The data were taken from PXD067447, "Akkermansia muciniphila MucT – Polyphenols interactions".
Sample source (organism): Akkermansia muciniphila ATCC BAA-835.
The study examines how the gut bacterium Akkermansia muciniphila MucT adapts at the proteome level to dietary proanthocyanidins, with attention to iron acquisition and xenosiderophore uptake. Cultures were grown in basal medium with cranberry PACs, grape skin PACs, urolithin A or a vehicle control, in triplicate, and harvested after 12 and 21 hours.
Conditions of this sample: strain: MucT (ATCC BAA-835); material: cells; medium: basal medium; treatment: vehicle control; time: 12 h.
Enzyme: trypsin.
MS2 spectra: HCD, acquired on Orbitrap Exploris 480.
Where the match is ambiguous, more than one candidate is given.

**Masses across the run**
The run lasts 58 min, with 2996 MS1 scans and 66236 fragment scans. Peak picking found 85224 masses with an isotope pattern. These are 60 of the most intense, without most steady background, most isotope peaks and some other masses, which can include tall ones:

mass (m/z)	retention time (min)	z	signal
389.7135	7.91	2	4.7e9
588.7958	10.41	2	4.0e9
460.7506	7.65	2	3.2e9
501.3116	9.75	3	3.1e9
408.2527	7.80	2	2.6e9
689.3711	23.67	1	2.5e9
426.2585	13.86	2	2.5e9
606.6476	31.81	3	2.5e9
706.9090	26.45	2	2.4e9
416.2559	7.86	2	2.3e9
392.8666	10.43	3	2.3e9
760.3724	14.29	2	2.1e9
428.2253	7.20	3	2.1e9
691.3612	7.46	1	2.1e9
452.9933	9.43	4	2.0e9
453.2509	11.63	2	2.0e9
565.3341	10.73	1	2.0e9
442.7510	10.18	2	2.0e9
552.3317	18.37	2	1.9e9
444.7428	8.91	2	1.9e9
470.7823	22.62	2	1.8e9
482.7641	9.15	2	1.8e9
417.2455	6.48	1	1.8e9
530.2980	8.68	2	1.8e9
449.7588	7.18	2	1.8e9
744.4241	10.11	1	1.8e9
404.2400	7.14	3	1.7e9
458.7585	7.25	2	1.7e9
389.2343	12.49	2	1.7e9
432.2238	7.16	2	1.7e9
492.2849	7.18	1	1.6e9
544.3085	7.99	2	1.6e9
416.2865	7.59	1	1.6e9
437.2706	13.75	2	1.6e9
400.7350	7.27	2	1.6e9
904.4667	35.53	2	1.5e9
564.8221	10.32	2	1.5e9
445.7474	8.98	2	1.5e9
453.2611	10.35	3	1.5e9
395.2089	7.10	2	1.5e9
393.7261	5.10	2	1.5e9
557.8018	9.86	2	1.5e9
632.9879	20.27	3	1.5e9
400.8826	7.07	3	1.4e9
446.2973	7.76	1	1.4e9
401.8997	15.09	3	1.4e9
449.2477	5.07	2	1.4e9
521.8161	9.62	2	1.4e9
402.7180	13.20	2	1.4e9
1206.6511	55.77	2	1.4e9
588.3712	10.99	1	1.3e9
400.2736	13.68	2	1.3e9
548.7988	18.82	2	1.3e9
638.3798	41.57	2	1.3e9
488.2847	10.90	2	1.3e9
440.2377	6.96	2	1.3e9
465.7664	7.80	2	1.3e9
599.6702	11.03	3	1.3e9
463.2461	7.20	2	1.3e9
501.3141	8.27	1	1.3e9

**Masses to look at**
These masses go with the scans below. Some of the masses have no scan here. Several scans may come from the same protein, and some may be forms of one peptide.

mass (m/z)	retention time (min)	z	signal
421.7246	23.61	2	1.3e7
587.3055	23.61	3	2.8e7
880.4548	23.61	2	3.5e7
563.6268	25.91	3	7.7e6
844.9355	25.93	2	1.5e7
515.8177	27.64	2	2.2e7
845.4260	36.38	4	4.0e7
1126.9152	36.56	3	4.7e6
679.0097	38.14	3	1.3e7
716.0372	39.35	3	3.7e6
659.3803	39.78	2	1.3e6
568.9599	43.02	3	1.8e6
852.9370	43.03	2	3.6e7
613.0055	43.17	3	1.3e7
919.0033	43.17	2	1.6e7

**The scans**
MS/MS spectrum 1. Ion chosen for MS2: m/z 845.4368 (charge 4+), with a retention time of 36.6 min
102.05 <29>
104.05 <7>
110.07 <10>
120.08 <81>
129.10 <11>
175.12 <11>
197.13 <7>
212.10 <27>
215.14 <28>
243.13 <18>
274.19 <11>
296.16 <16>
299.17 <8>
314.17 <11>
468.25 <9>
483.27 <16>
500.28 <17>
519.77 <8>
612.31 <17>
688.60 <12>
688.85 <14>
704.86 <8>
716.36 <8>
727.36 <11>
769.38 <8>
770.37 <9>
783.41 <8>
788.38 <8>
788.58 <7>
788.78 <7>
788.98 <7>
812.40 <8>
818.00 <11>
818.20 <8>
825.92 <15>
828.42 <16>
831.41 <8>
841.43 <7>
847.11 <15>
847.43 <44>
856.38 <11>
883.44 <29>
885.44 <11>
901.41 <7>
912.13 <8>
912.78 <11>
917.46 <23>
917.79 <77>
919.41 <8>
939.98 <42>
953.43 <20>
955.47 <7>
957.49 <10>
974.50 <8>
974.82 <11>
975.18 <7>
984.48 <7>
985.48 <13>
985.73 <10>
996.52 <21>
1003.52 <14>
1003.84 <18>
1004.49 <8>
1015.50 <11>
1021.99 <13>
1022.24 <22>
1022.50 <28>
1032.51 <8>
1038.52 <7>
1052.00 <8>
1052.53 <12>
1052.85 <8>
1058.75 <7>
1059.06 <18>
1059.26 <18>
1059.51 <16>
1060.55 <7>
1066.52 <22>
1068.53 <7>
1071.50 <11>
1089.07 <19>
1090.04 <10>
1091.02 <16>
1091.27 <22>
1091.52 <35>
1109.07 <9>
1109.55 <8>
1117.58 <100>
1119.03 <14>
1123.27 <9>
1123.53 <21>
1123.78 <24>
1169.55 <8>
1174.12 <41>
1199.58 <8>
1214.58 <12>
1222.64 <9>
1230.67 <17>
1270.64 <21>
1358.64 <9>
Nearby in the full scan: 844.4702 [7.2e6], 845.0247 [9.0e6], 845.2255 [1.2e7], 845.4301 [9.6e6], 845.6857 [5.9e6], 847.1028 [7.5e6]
Peak identities: y1+ (175.12); y2+ (274.19); y4+ (500.28); y6+ (716.36); y8+ (957.49); y10+ (1222.64); y12++ (704.86); y13++ (769.38); y14++ (825.92); y15++ (883.44); y16++ (939.98); y17++ (996.52); y18++ (1060.55); y19++ (1089.07); y20++ (1117.58); y21++ (1174.12); y22++ (1230.67); b2+ (243.13); b3+ (314.17); b9+ (788.38); b10+ (919.41); b11+ (1032.51); b27+++ (917.46); y5-NH3+ (612.31); y7-NH3+ (812.40); y20-NH3++ (1109.07); b3-H2O+ (296.16); b5-H2O+ (468.25); b9-H2O+ (770.37); b10-H2O+ (901.41); a1+ (102.05); a2+ (215.14); internal GQI (299.17); Imm-M (104.05); Imm-H (110.07)
Candidate: ELAATGGSTMLIGGQILDLEGEHKQLSEPEVR
Chance of being right: 99%
Competing matches: none found
From: Polyprenyl synthetase (Amuc_1264, B2URK4)
Likely also present: SSDIIHDGAGLFSGLPNPMTVGRYHSLVVQSKEDEPNPR (5+), giving y4+ (483.27); y7+ (856.38); b10+ (953.43); y8+ (984.48); b11+ (1066.52); y9+ (1071.50)

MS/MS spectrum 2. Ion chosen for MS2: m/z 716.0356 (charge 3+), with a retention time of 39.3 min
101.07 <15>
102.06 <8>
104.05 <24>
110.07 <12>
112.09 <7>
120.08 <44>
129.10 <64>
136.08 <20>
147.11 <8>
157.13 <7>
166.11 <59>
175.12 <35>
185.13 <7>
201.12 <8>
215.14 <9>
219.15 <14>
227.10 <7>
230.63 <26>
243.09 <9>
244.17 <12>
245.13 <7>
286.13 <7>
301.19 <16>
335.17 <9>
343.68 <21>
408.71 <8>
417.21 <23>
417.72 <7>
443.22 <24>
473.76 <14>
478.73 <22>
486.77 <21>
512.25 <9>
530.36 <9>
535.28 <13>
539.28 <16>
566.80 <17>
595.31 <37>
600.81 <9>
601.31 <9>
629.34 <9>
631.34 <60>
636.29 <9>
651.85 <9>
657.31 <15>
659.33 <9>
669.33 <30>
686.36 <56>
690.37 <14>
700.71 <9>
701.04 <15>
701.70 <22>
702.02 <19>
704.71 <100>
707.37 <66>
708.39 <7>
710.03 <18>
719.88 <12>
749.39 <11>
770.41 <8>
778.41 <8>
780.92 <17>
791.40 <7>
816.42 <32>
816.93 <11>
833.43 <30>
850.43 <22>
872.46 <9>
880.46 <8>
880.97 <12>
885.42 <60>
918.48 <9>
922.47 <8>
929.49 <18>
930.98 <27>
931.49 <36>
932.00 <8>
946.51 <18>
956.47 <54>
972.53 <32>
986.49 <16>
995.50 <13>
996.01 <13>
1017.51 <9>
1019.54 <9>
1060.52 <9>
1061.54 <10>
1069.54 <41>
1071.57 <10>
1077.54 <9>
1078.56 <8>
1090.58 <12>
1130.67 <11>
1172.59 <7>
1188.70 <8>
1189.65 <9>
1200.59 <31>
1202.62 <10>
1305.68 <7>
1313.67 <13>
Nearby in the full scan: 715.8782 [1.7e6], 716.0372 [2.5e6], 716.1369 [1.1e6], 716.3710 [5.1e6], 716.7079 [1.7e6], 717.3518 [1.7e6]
Peak identities: y1+ (175.12); y2++ (166.11); y3++ (230.63); y5+ (686.36); y5++ (343.68); y6+ (833.43); y6++ (417.21); y7+ (946.51); y7++ (473.76); y8+ (1077.54); y8++ (539.28); y10++ (631.34); y13++ (780.92); y15++ (880.46); y16++ (930.98); b2+ (286.13); b6+ (657.31); b7+ (770.41); b8+ (885.42); b8++ (443.22); b9+ (956.47); b9++ (478.73); b10+ (1069.54); b10++ (535.28); b11+ (1200.59); b12+ (1313.67); b17++ (986.49); y5-NH3+ (669.33); y5-NH3++ (335.17); y6-NH3++ (408.71); y7-NH3+ (929.49); y8-NH3+ (1060.52); y16-NH3++ (922.47); a11+ (1172.59); prec-H2O+++ (710.03); internal AL-CO (157.13); internal AL (185.13); internal PE (227.10); internal LM (245.13); Imm-Q (101.07); Imm-E (102.06); Imm-M (104.05); Imm-R-NH3 (112.09); Imm-F (120.08); y15++ isotope (880.97); y16++ isotope (931.49)
Candidate: [Delta:H(2)C(2)]-CRTQAALDALMIFPEERR
Chance of being right: 50%
Competing matches: none of these [50%]
From: Polyprenyl synthetase (Amuc_1264, B2URK4), if the peptide is right

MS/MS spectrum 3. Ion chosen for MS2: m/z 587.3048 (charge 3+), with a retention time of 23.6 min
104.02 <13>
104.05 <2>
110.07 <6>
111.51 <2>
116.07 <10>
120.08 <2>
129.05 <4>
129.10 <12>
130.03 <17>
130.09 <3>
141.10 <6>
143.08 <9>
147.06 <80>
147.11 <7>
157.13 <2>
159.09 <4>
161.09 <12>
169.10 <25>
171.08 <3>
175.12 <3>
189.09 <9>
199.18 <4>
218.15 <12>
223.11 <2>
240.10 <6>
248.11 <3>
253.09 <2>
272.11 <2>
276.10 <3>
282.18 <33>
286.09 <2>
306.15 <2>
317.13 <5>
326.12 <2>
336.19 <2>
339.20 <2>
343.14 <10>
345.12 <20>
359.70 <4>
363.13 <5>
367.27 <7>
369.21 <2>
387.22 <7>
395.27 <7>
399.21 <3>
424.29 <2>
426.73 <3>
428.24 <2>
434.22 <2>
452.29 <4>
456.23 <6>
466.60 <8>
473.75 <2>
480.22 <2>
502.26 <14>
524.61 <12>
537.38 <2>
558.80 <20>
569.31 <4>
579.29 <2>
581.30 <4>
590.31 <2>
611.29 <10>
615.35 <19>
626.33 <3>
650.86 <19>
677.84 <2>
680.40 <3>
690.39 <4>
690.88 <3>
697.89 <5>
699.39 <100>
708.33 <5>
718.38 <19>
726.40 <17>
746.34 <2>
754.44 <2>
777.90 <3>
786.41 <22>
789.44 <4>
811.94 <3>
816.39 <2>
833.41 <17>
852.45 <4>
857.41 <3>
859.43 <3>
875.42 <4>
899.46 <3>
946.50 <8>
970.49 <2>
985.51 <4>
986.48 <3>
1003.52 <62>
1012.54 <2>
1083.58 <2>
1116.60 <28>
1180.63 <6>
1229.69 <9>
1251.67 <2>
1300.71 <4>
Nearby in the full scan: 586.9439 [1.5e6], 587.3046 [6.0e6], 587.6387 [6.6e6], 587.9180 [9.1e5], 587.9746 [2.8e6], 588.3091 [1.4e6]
Peak identities: y1+ (147.11); y2+ (218.15); y4+ (434.22); y7+ (718.38); y7++ (359.70); y8+ (833.41); y9+ (946.50); y9++ (473.75); y10+ (1003.52); y10++ (502.26); y11+ (1116.60); y11++ (558.80); y12+ (1229.69); y12++ (615.35); y13++ (650.86); y14++ (699.39); y14+++ (466.60); y15++ (786.41); y15+++ (524.61); b2+ (189.09); b3+ (363.13); y1-H2O+ (129.10); y1-NH3+ (130.09); y8-NH3+ (816.39); y10-H2O+ (985.51); y10-NH3+ (986.48); y14-H2O++ (690.39); y14-NH3++ (690.88); y15-NH3++ (777.90); b2-H2O+ (171.08); b3-H2O+ (345.12); a2+ (161.09); prec-H2O+++ (581.30); internal PA-CO (141.10); internal PA (169.10); internal TC[Propionamide]-CO (248.11); internal C[Propionamide]P (272.11); internal TC[Propionamide] (276.10); internal PAL (282.18); internal C[Propionamide]PA (343.14); internal PALI (395.27); internal PALIG (452.29); internal C[Propionamide]PAL (456.23)
Candidate: STC[Propionamide]PALIGLDGARSEAK
Chance of being right: 90%
Competing matches: none found
From: Polyprenyl synthetase (Amuc_1264, B2URK4)

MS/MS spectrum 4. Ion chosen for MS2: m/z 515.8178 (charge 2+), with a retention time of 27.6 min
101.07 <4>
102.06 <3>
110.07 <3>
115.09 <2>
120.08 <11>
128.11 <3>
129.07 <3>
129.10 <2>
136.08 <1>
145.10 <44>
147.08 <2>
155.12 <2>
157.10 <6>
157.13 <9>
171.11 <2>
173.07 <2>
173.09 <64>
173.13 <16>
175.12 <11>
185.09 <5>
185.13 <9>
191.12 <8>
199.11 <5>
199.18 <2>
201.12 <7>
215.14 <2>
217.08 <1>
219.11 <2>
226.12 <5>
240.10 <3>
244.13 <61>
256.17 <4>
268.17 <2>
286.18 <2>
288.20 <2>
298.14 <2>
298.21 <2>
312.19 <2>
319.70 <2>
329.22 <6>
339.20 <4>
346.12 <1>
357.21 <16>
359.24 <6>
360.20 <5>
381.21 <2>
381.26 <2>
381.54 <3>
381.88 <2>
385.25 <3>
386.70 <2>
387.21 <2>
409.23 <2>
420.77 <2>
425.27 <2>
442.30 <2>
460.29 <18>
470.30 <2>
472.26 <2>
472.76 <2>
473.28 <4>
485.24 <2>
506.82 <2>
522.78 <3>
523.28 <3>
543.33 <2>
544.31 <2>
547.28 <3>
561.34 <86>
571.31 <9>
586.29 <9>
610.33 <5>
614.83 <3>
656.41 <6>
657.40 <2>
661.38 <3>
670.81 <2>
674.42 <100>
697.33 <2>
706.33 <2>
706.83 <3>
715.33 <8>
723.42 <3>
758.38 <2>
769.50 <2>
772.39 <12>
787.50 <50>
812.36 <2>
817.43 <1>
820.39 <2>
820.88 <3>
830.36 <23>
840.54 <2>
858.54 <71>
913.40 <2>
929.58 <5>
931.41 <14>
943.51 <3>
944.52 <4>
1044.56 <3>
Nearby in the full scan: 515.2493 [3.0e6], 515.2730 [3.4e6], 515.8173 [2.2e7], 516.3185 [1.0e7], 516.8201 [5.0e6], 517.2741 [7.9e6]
Peak identities: y1+ (175.12); y2+ (288.20); y3+ (359.24); y4+ (460.29); y5+ (561.34); y6+ (674.42); y7+ (787.50); y8+ (858.54); y9+ (929.58); b2+ (173.09); b3+ (244.13); b4+ (357.21); b5+ (470.30); y5-H2O+ (543.33); y5-NH3+ (544.31); y6-H2O+ (656.41); y7-H2O++ (385.25); y8-H2O+ (840.54); y8-H2O++ (420.77); b3-H2O+ (226.12); b4-H2O+ (339.20); a2+ (145.10); a4+ (329.22); a5+ (442.30); prec-H2O++ (506.82); internal AL-CO (157.13); internal AL (185.13); internal LT (215.14); internal AAL (256.17); internal TAL-H2O (268.17); internal TAL (286.18); internal ALL (298.21)
Candidate: TAALLTTALR
Chance of being right: 99%
Competing matches: none found
From: Polyprenyl synthetase (Amuc_1264, B2URK4)

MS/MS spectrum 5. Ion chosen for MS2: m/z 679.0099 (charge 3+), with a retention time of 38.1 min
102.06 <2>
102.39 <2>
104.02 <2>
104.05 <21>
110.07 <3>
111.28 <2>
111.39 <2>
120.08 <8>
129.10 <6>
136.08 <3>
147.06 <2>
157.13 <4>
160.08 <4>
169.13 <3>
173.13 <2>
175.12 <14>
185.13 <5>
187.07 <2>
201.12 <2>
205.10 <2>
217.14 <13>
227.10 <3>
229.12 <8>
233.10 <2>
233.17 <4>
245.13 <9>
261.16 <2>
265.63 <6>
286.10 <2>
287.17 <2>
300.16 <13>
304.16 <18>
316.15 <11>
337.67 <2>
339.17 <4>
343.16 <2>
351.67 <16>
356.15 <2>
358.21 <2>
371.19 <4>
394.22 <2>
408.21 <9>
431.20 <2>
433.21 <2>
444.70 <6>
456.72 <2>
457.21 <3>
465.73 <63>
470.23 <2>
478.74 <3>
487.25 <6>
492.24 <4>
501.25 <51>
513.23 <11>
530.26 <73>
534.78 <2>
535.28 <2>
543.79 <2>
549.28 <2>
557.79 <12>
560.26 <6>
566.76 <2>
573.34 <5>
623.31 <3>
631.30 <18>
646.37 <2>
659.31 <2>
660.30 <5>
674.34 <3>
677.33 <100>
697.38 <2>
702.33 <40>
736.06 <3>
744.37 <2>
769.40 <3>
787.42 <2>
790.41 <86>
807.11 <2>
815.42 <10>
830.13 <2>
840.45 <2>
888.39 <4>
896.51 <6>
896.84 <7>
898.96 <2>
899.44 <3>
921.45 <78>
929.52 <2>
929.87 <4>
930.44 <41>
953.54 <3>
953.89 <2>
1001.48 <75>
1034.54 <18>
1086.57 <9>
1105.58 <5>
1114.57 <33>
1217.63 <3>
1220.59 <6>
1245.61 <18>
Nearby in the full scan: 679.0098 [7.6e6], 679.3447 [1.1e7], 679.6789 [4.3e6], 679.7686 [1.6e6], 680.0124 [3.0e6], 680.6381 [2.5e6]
Peak identities: y1+ (175.12); y2+ (304.16); y3+ (433.21); y4+ (530.26); y4++ (265.63); y5+ (677.33); y5++ (339.17); y6+ (790.41); y7+ (921.45); y8+ (1034.54); y9+ (1105.58); y10+ (1220.59); b4+ (560.26); b5+ (631.30); b5++ (316.15); b6+ (702.33); b6++ (351.67); b7+ (815.42); b7++ (408.21); b8+ (930.44); b8++ (465.73); b9+ (1001.48); b9++ (501.25); b10+ (1114.57); b10++ (557.79); b11+ (1245.61); b11++ (623.31); y4-NH3+ (513.23); y5-H2O+ (659.31); y5-NH3+ (660.30); b6-NH3++ (343.16); b8-H2O++ (456.72); b8-NH3++ (457.21); b9-H2O++ (492.24); b10-NH3++ (549.28); b13-H2O++ (744.37); a1+ (147.06); a6+ (674.34); a7+ (787.42); a10+ (1086.57); internal AL-CO (157.13); internal AL (185.13); internal DA (187.07); internal LD-CO (201.12); internal LM-CO (217.14); internal PE (227.10); internal LD (229.12); internal IF-CO (233.17); internal LM (245.13); internal IF (261.16); internal ALD (300.16); internal LMI (358.21); internal AALD (371.19); internal DALM (431.20); Imm-E (102.06); Imm-M (104.05); Imm-F (120.08)
Candidate: C[Propionamide]RTQAALDALMIFPEER
Chance of being right: 70%
Competing matches: none of these [30%]
From: Polyprenyl synthetase (Amuc_1264, B2URK4), if the peptide is right

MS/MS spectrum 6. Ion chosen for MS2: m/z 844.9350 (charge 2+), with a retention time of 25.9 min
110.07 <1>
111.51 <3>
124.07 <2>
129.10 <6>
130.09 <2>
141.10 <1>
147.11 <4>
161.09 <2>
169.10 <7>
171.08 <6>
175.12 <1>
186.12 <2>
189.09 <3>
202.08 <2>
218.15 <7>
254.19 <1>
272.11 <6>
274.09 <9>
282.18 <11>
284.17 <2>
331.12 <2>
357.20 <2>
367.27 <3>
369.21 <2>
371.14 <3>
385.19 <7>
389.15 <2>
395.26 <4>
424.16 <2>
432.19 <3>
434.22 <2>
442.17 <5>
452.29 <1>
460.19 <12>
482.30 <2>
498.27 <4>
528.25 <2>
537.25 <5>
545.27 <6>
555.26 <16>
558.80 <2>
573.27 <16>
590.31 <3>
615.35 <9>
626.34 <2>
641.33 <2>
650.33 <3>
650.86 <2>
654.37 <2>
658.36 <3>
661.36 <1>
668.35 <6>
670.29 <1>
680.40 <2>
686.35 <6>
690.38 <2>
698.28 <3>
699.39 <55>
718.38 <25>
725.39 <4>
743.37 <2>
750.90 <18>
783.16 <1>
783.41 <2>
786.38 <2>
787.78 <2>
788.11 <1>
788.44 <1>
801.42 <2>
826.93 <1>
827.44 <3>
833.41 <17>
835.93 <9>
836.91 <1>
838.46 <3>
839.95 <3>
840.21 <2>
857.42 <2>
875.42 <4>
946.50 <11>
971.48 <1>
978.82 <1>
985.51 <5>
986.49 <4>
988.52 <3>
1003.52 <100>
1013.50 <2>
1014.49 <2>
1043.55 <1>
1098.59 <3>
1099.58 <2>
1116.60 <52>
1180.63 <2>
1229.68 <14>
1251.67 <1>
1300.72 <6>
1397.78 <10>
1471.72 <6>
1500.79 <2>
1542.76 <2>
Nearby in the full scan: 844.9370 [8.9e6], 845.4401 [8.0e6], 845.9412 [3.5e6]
Compared with scan 3, the neutral mass is about 71.04 Da lighter. The peaks in common include scan 3's y9+, y10+, y11+, y11++, y12+, y12++, y13++ and y14++. Moved by the same mass, divided by the ion's charge: that scan's y15++ to 750.90.
Peak identities: y1+ (147.11); y2+ (218.15); y4+ (434.22); y6+ (661.36); y7+ (718.38); y8+ (833.41); y9+ (946.50); y10+ (1003.52); y11+ (1116.60); y11++ (558.80); y12+ (1229.68); y12++ (615.35); y13+ (1300.72); y13++ (650.86); y14+ (1397.78); y14++ (699.39); y15+ (1500.79); y15++ (750.90); y16++ (801.42); b2+ (189.09); b4+ (389.15); b5+ (460.19); b6+ (573.27); b7+ (686.35); b8+ (743.37); b10+ (971.48); b15+ (1471.72); b16+ (1542.76); y1-H2O+ (129.10); y1-NH3+ (130.09); y10-H2O+ (985.51); y10-NH3+ (986.49); y11-H2O+ (1098.59); y11-NH3+ (1099.58); y14-H2O++ (690.38); b2-H2O+ (171.08); b3-H2O+ (274.09); b4-H2O+ (371.14); b5-H2O+ (442.17); b6-H2O+ (555.26); b7-H2O+ (668.35); a2+ (161.09); a5+ (432.19); a6+ (545.27); a7+ (658.36); prec-H2O++ (835.93); internal PA-CO (141.10); internal PA (169.10); internal CPA (272.11); internal PAL (282.18); internal CPAL (385.19); internal PALI (395.26); internal PALIG (452.29)
Candidate: STCPALIGLDGARSEAK
Chance of being right: 99%
Competing matches: none found
From: Polyprenyl synthetase (Amuc_1264, B2URK4)

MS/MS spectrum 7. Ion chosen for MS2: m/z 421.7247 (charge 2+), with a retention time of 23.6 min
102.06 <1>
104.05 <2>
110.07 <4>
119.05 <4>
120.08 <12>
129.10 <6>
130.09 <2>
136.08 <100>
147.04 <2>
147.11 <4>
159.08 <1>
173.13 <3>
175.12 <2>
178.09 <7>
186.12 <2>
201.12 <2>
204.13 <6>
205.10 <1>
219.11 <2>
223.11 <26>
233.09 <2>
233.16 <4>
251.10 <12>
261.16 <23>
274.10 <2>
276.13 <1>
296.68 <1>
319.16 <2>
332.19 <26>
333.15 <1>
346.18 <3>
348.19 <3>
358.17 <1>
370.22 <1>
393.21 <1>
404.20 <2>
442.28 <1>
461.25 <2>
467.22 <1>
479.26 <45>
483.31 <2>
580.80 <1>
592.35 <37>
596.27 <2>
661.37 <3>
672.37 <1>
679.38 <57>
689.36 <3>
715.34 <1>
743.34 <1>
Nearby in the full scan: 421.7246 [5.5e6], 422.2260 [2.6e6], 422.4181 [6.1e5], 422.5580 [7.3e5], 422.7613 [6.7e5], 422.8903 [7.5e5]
Peak identities: y1+ (147.11); y2+ (204.13); y3+ (261.16); y4+ (332.19); y5+ (479.26); y6+ (592.35); y6++ (296.68); y7+ (679.38); b2+ (251.10); y1-H2O+ (129.10); y1-NH3+ (130.09); y2-H2O+ (186.12); y7-H2O+ (661.37); b2-H2O+ (233.09); b3-H2O+ (346.18); a2+ (223.11); internal SI-CO (173.13); internal SI (201.12); internal FA (219.11); internal FAG (276.13); internal FAGG (333.15); internal SIF (348.19); Imm-F (120.08); Imm-Y (136.08)
Candidate: YSIFAGGK
Chance of being right: 99%
Competing matches: none found
From: Polyprenyl synthetase (Amuc_1264, B2URK4)

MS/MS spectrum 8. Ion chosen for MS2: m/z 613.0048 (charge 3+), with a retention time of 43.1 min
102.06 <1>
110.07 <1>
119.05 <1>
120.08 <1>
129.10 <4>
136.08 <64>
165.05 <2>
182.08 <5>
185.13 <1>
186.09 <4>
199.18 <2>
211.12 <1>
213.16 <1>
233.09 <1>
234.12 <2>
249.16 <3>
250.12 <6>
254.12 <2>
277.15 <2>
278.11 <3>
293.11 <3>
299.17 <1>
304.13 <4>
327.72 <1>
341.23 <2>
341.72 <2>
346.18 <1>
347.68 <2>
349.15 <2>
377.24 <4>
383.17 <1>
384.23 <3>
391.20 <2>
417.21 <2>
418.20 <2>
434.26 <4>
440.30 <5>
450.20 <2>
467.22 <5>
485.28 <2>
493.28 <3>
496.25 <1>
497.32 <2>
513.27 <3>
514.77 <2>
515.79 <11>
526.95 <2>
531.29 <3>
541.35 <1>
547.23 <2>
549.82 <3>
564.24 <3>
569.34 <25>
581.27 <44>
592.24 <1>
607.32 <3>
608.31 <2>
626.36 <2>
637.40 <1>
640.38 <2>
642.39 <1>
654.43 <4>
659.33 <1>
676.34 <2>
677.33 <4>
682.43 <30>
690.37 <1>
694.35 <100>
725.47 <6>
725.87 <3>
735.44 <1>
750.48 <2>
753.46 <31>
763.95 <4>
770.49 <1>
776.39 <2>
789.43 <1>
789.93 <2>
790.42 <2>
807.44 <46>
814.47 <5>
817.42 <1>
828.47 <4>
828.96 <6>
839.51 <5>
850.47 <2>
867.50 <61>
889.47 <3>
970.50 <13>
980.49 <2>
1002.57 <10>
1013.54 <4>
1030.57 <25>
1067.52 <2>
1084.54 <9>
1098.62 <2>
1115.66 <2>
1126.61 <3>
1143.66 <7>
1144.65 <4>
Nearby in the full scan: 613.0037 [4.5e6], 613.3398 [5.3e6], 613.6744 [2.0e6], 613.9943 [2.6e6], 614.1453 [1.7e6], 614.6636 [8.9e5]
Peak identities: y1+ (182.08); y3+ (467.22); y4+ (581.27); y5+ (694.35); y5++ (347.68); y6+ (807.44); y7+ (970.50); y8+ (1084.54); b3+ (341.23); b4+ (440.30); b5+ (569.34); b6+ (682.43); b6++ (341.72); b7+ (753.46); b7++ (377.24); b8+ (867.50); b8++ (434.26); b9+ (1030.57); b9++ (515.79); b10+ (1143.66); b13++ (763.95); b14++ (828.47); y2-H2O+ (293.11); y3-NH3+ (450.20); y4-NH3+ (564.24); y5-H2O+ (676.34); y5-NH3+ (677.33); y6-H2O+ (789.43); y6-NH3+ (790.42); y8-NH3+ (1067.52); b2-NH3+ (211.12); b8-NH3+ (850.47); b9-NH3+ (1013.54); a5+ (541.35); a6+ (654.43); a7+ (725.47); a8+ (839.51); a9+ (1002.57); a10+ (1115.66); internal LA (185.13); internal AN (186.09); internal LV (213.16); internal YL-CO (249.16); internal NY-CO (250.12); internal YL (277.15); internal NY (278.11); internal LAN (299.17); internal ANY (349.15); internal LNR (384.23); internal NYL (391.20); internal LLNR (497.32); internal LNRE (513.27); Imm-E (102.06); Imm-Y (136.08); b14++ isotope (828.96)
Candidate: ARLVELANYLLNREY
Chance of being right: 99%
Competing matches: none found
From: Polyprenyl synthetase (Amuc_1264, B2URK4)

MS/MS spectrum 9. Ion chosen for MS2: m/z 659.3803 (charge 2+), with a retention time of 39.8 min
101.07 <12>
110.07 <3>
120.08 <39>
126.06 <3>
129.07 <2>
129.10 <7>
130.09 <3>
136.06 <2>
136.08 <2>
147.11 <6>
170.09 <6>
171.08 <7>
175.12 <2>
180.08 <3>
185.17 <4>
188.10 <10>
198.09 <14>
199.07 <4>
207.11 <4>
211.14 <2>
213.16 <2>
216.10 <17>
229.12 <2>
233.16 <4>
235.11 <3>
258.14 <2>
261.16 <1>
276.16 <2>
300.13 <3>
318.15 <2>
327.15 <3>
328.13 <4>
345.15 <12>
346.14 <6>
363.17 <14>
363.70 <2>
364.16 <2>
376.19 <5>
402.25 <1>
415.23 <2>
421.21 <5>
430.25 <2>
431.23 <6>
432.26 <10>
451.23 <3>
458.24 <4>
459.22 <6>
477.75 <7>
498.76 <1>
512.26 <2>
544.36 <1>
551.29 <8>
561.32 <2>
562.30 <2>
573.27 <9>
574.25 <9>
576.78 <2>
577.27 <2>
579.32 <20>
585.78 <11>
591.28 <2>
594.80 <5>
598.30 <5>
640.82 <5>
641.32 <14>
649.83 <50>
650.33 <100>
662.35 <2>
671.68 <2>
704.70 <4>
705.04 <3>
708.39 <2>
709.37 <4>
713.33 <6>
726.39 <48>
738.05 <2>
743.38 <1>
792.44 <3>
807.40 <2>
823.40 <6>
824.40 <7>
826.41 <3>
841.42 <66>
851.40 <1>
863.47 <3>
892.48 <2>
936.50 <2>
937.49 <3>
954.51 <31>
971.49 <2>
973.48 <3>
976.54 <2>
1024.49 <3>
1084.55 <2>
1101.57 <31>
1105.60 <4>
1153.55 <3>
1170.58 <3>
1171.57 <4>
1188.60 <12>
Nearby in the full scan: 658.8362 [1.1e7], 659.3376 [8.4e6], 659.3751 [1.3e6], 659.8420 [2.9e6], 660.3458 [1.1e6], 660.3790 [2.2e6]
Peak identities: y1+ (175.12); y3+ (402.25); y6+ (792.44); y7+ (863.47); y8+ (976.54); y9+ (1105.60); b2+ (213.16); a2+ (185.17); Imm-Y (136.08)
Candidate: LVELANYLLNR
Chance of being right: 90%
Competing matches: none found
From: Polyprenyl synthetase (Amuc_1264, B2URK4)
Likely also present: QSFLDFFREK (2+), giving y1+ (147.11); b2+ (216.10); y2+ (276.16); b3+ (363.17); y3+ (432.26); y4+ (579.32); b5+ (591.28); y5+ (726.39); y6+ (841.42); y7+ (954.51); y8+ (1101.57); y9+ (1188.60)

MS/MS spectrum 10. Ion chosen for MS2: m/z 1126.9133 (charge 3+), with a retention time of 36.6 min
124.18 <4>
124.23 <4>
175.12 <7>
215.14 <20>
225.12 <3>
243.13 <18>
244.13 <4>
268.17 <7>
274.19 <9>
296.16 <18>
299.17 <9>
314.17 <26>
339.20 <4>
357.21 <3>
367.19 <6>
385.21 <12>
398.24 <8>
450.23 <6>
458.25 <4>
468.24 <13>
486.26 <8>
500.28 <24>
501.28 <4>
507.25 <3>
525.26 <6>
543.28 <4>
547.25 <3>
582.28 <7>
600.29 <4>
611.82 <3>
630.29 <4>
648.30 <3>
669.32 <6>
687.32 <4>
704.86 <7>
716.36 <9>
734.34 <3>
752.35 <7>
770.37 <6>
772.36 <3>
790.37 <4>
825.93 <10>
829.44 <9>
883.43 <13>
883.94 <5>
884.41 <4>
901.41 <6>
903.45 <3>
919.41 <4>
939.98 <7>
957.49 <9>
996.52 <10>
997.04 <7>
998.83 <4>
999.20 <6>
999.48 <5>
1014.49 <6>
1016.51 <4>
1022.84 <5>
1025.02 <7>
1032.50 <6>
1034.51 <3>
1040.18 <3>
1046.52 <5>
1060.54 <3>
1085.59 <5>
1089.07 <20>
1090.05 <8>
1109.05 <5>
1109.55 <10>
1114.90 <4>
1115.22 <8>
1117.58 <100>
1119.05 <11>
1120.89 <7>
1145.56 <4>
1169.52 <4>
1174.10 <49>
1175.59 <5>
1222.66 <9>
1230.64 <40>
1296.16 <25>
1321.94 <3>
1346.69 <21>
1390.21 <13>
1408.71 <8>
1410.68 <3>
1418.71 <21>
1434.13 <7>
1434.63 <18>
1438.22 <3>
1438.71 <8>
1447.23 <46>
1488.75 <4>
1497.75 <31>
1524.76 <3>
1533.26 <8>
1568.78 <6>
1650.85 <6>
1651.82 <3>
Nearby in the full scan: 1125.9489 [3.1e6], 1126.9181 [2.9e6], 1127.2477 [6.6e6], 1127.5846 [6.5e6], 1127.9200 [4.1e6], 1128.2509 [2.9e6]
The same neutral mass as scan 1, at another charge and at about the same time. Recurring here: scan 1's y15++, y16++, y17++, y18++, y19++, y20++, y21++ and y22++.
Peak identities: y1+ (175.12); y2+ (274.19); y4+ (500.28); y6+ (716.36); y7+ (829.44); y8+ (957.49); y9+ (1085.59); y10+ (1222.66); y10++ (611.82); y12+ (1408.71); y12++ (704.86); y14+ (1650.85); y14++ (825.93); y15++ (883.43); y16++ (939.98); y17++ (996.52); y18++ (1060.54); y19++ (1089.07); y20++ (1117.58); y21++ (1174.10); y22++ (1230.64); y23++ (1296.16); y24++ (1346.69); y25++ (1390.21); y26++ (1418.71); y27++ (1447.23); y28++ (1497.75); y29++ (1533.26); y30++ (1568.78); b2+ (243.13); b3+ (314.17); b4+ (385.21); b5+ (486.26); b6+ (543.28); b7+ (600.29); b8+ (687.32); b10+ (919.41); b11+ (1032.50); b12+ (1145.56); b29++ (1488.75); y20-NH3++ (1109.05); y27-H2O++ (1438.22); y27-NH3++ (1438.71); y29-NH3++ (1524.76); b2-H2O+ (225.12); b3-H2O+ (296.16); b4-H2O+ (367.19); b5-H2O+ (468.24); b6-H2O+ (525.26); b7-H2O+ (582.28); b8-H2O+ (669.32); b9-H2O+ (770.37); b10-H2O+ (901.41); b11-H2O+ (1014.49); a2+ (215.14); a4+ (357.21); prec-H2O+++ (1120.89); internal AAT (244.13); internal GQI (299.17); y20-NH3++ isotope (1109.55)
Candidate: ELAATGGSTMLIGGQILDLEGEHKQLSEPEVR
Chance of being right: 99%
Competing matches: none found
From: Polyprenyl synthetase (Amuc_1264, B2URK4)

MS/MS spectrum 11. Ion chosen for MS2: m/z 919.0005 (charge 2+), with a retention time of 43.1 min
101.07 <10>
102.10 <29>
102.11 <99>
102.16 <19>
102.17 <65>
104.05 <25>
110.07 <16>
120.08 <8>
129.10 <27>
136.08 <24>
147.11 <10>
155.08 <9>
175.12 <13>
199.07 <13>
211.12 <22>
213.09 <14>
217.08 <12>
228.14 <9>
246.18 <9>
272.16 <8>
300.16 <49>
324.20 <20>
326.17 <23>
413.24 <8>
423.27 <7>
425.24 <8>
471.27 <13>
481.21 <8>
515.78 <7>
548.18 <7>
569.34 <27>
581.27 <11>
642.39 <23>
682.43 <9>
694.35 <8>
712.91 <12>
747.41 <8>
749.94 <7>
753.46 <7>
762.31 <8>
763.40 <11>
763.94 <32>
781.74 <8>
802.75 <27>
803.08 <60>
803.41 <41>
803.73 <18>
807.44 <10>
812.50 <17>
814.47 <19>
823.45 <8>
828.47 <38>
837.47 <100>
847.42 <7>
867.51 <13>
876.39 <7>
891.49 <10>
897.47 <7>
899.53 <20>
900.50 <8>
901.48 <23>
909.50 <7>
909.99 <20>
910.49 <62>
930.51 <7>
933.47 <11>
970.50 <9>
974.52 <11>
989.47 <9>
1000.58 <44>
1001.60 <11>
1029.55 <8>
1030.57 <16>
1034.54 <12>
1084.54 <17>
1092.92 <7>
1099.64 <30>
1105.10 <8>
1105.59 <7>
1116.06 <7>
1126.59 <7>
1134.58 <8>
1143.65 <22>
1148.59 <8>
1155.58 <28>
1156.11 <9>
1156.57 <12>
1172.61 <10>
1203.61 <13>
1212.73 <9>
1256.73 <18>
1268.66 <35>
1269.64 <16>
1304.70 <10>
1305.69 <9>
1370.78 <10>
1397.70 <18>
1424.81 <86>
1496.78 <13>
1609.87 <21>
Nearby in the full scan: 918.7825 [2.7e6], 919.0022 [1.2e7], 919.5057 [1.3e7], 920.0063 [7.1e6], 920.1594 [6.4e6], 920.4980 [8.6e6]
Same neutral mass as scan 8, in a different charge state and at about the same time. Recurring here: that scan's b10+, b13++, b14++, y4+, y5+, y6+, y7+ and y8+.
Peak identities: y4+ (581.27); y5+ (694.35); y6+ (807.44); y7+ (970.50); y8+ (1084.54); y9+ (1155.58); y10+ (1268.66); y11+ (1397.70); y12+ (1496.78); y13+ (1609.87); b2+ (228.14); b5+ (569.34); b6+ (682.43); b7+ (753.46); b8+ (867.51); b9+ (1030.57); b9++ (515.78); b10+ (1143.65); b11+ (1256.73); b12+ (1370.78); b13++ (763.94); b14++ (828.47); b2-NH3+ (211.12); b3-NH3+ (324.20); b4-NH3+ (423.27); prec-H2O++ (909.99); prec-NH3++ (910.49); Imm-Y (136.08)
Candidate: ARLVELANYLLNREY
Chance of being right: 99%
Competing matches: none found
From: Polyprenyl synthetase (Amuc_1264, B2URK4)
Likely also present: ADIIPDIVTSGLPTVAVR (2+), giving y1+ (175.12); b3+ (300.16); b4+ (413.24); y6+ (642.39); y8+ (812.50); b8+ (837.47); y9+ (899.53); y10+ (1000.58); y12+ (1212.73); y14+ (1424.81)

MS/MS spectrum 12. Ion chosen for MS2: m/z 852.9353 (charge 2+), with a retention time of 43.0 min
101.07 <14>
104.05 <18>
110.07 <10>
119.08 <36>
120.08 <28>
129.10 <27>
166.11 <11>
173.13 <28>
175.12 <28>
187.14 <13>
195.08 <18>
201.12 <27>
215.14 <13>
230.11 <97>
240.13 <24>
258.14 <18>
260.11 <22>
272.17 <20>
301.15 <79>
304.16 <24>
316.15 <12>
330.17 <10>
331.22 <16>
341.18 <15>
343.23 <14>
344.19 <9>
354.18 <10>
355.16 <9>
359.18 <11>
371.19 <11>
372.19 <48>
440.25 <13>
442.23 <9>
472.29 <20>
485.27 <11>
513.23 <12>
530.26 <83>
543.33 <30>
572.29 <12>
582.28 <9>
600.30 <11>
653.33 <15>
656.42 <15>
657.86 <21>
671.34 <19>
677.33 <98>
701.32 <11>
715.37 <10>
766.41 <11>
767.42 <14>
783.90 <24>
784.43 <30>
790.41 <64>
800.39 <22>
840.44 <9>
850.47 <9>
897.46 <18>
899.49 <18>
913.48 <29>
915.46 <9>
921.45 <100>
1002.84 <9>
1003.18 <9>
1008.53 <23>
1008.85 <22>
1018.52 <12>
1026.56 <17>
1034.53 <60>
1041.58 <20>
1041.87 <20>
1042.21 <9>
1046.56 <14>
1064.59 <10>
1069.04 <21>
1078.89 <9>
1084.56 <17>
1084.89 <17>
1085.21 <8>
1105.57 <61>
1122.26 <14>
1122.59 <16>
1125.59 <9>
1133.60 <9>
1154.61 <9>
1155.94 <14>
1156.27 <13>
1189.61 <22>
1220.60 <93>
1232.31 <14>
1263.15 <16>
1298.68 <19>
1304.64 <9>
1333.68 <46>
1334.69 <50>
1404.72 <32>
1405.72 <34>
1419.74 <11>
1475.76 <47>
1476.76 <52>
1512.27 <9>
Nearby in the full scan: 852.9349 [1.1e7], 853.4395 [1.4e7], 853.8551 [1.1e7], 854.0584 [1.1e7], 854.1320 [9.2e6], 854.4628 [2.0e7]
Peak identities: y1+ (175.12); y2+ (304.16); y4+ (530.26); y5+ (677.33); y6+ (790.41); y7+ (921.45); y8+ (1034.53); y9+ (1105.57); y10+ (1220.60); y11+ (1333.68); y12+ (1404.72); y13+ (1475.76); b2+ (230.11); b3+ (301.15); b4+ (372.19); b5+ (485.27); b6+ (600.30); b7+ (671.34); b9+ (915.46); y4-NH3+ (513.23); b4-H2O+ (354.18); b4-NH3+ (355.16); b6-H2O+ (582.28); b7-H2O+ (653.33); b8-H2O+ (766.41); a4+ (344.19); Imm-Q (101.07); Imm-M (104.05); Imm-F (120.08); y11+ isotope (1334.69); y12+ isotope (1405.72); y13+ isotope (1476.76)
Candidate: TQAALDALMIFPEER
Chance of being right: 99%
Competing matches: none found
From: Polyprenyl synthetase (Amuc_1264, B2URK4)

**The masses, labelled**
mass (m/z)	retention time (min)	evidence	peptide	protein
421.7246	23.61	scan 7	YSIFAGGK	Polyprenyl synthetase (B2URK4)
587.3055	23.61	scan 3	STC[Propionamide]PALIGLDGARSEAK	Polyprenyl synthetase (B2URK4)
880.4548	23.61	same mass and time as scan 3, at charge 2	STC[Propionamide]PALIGLDGARSEAK	Polyprenyl synthetase (B2URK4)
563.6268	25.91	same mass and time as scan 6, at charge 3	STCPALIGLDGARSEAK	Polyprenyl synthetase (B2URK4)
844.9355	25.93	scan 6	STCPALIGLDGARSEAK	Polyprenyl synthetase (B2URK4)
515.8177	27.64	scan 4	TAALLTTALR	Polyprenyl synthetase (B2URK4)
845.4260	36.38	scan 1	ELAATGGSTMLIGGQILDLEGEHKQLSEPEVR	Polyprenyl synthetase (B2URK4)
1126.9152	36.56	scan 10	ELAATGGSTMLIGGQILDLEGEHKQLSEPEVR	Polyprenyl synthetase (B2URK4)
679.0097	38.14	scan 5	C[Propionamide]RTQAALDALMIFPEER (uncertain)	Polyprenyl synthetase (B2URK4), if the peptide is right
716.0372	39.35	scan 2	[Delta:H(2)C(2)]-CRTQAALDALMIFPEERR (only a guess)	Polyprenyl synthetase (B2URK4), if the peptide is right
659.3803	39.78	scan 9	LVELANYLLNR	Polyprenyl synthetase (B2URK4)
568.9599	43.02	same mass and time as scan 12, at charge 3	TQAALDALMIFPEER	Polyprenyl synthetase (B2URK4)
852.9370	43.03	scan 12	TQAALDALMIFPEER	Polyprenyl synthetase (B2URK4)
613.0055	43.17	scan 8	ARLVELANYLLNREY	Polyprenyl synthetase (B2URK4)
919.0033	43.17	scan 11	ARLVELANYLLNREY	Polyprenyl synthetase (B2URK4)

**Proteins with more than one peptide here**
- Scans 1, 3, 4, 6, 7, 8, 9, 10, 11 and 12: 7 peptides of Polyprenyl synthetase (Amuc_1264, B2URK4). These scans cover residues 41-48, 145-176, 183-192, 248-264, 267-281 and 283-297 of its 297 residues. Scans 2 and 5 may belong here too.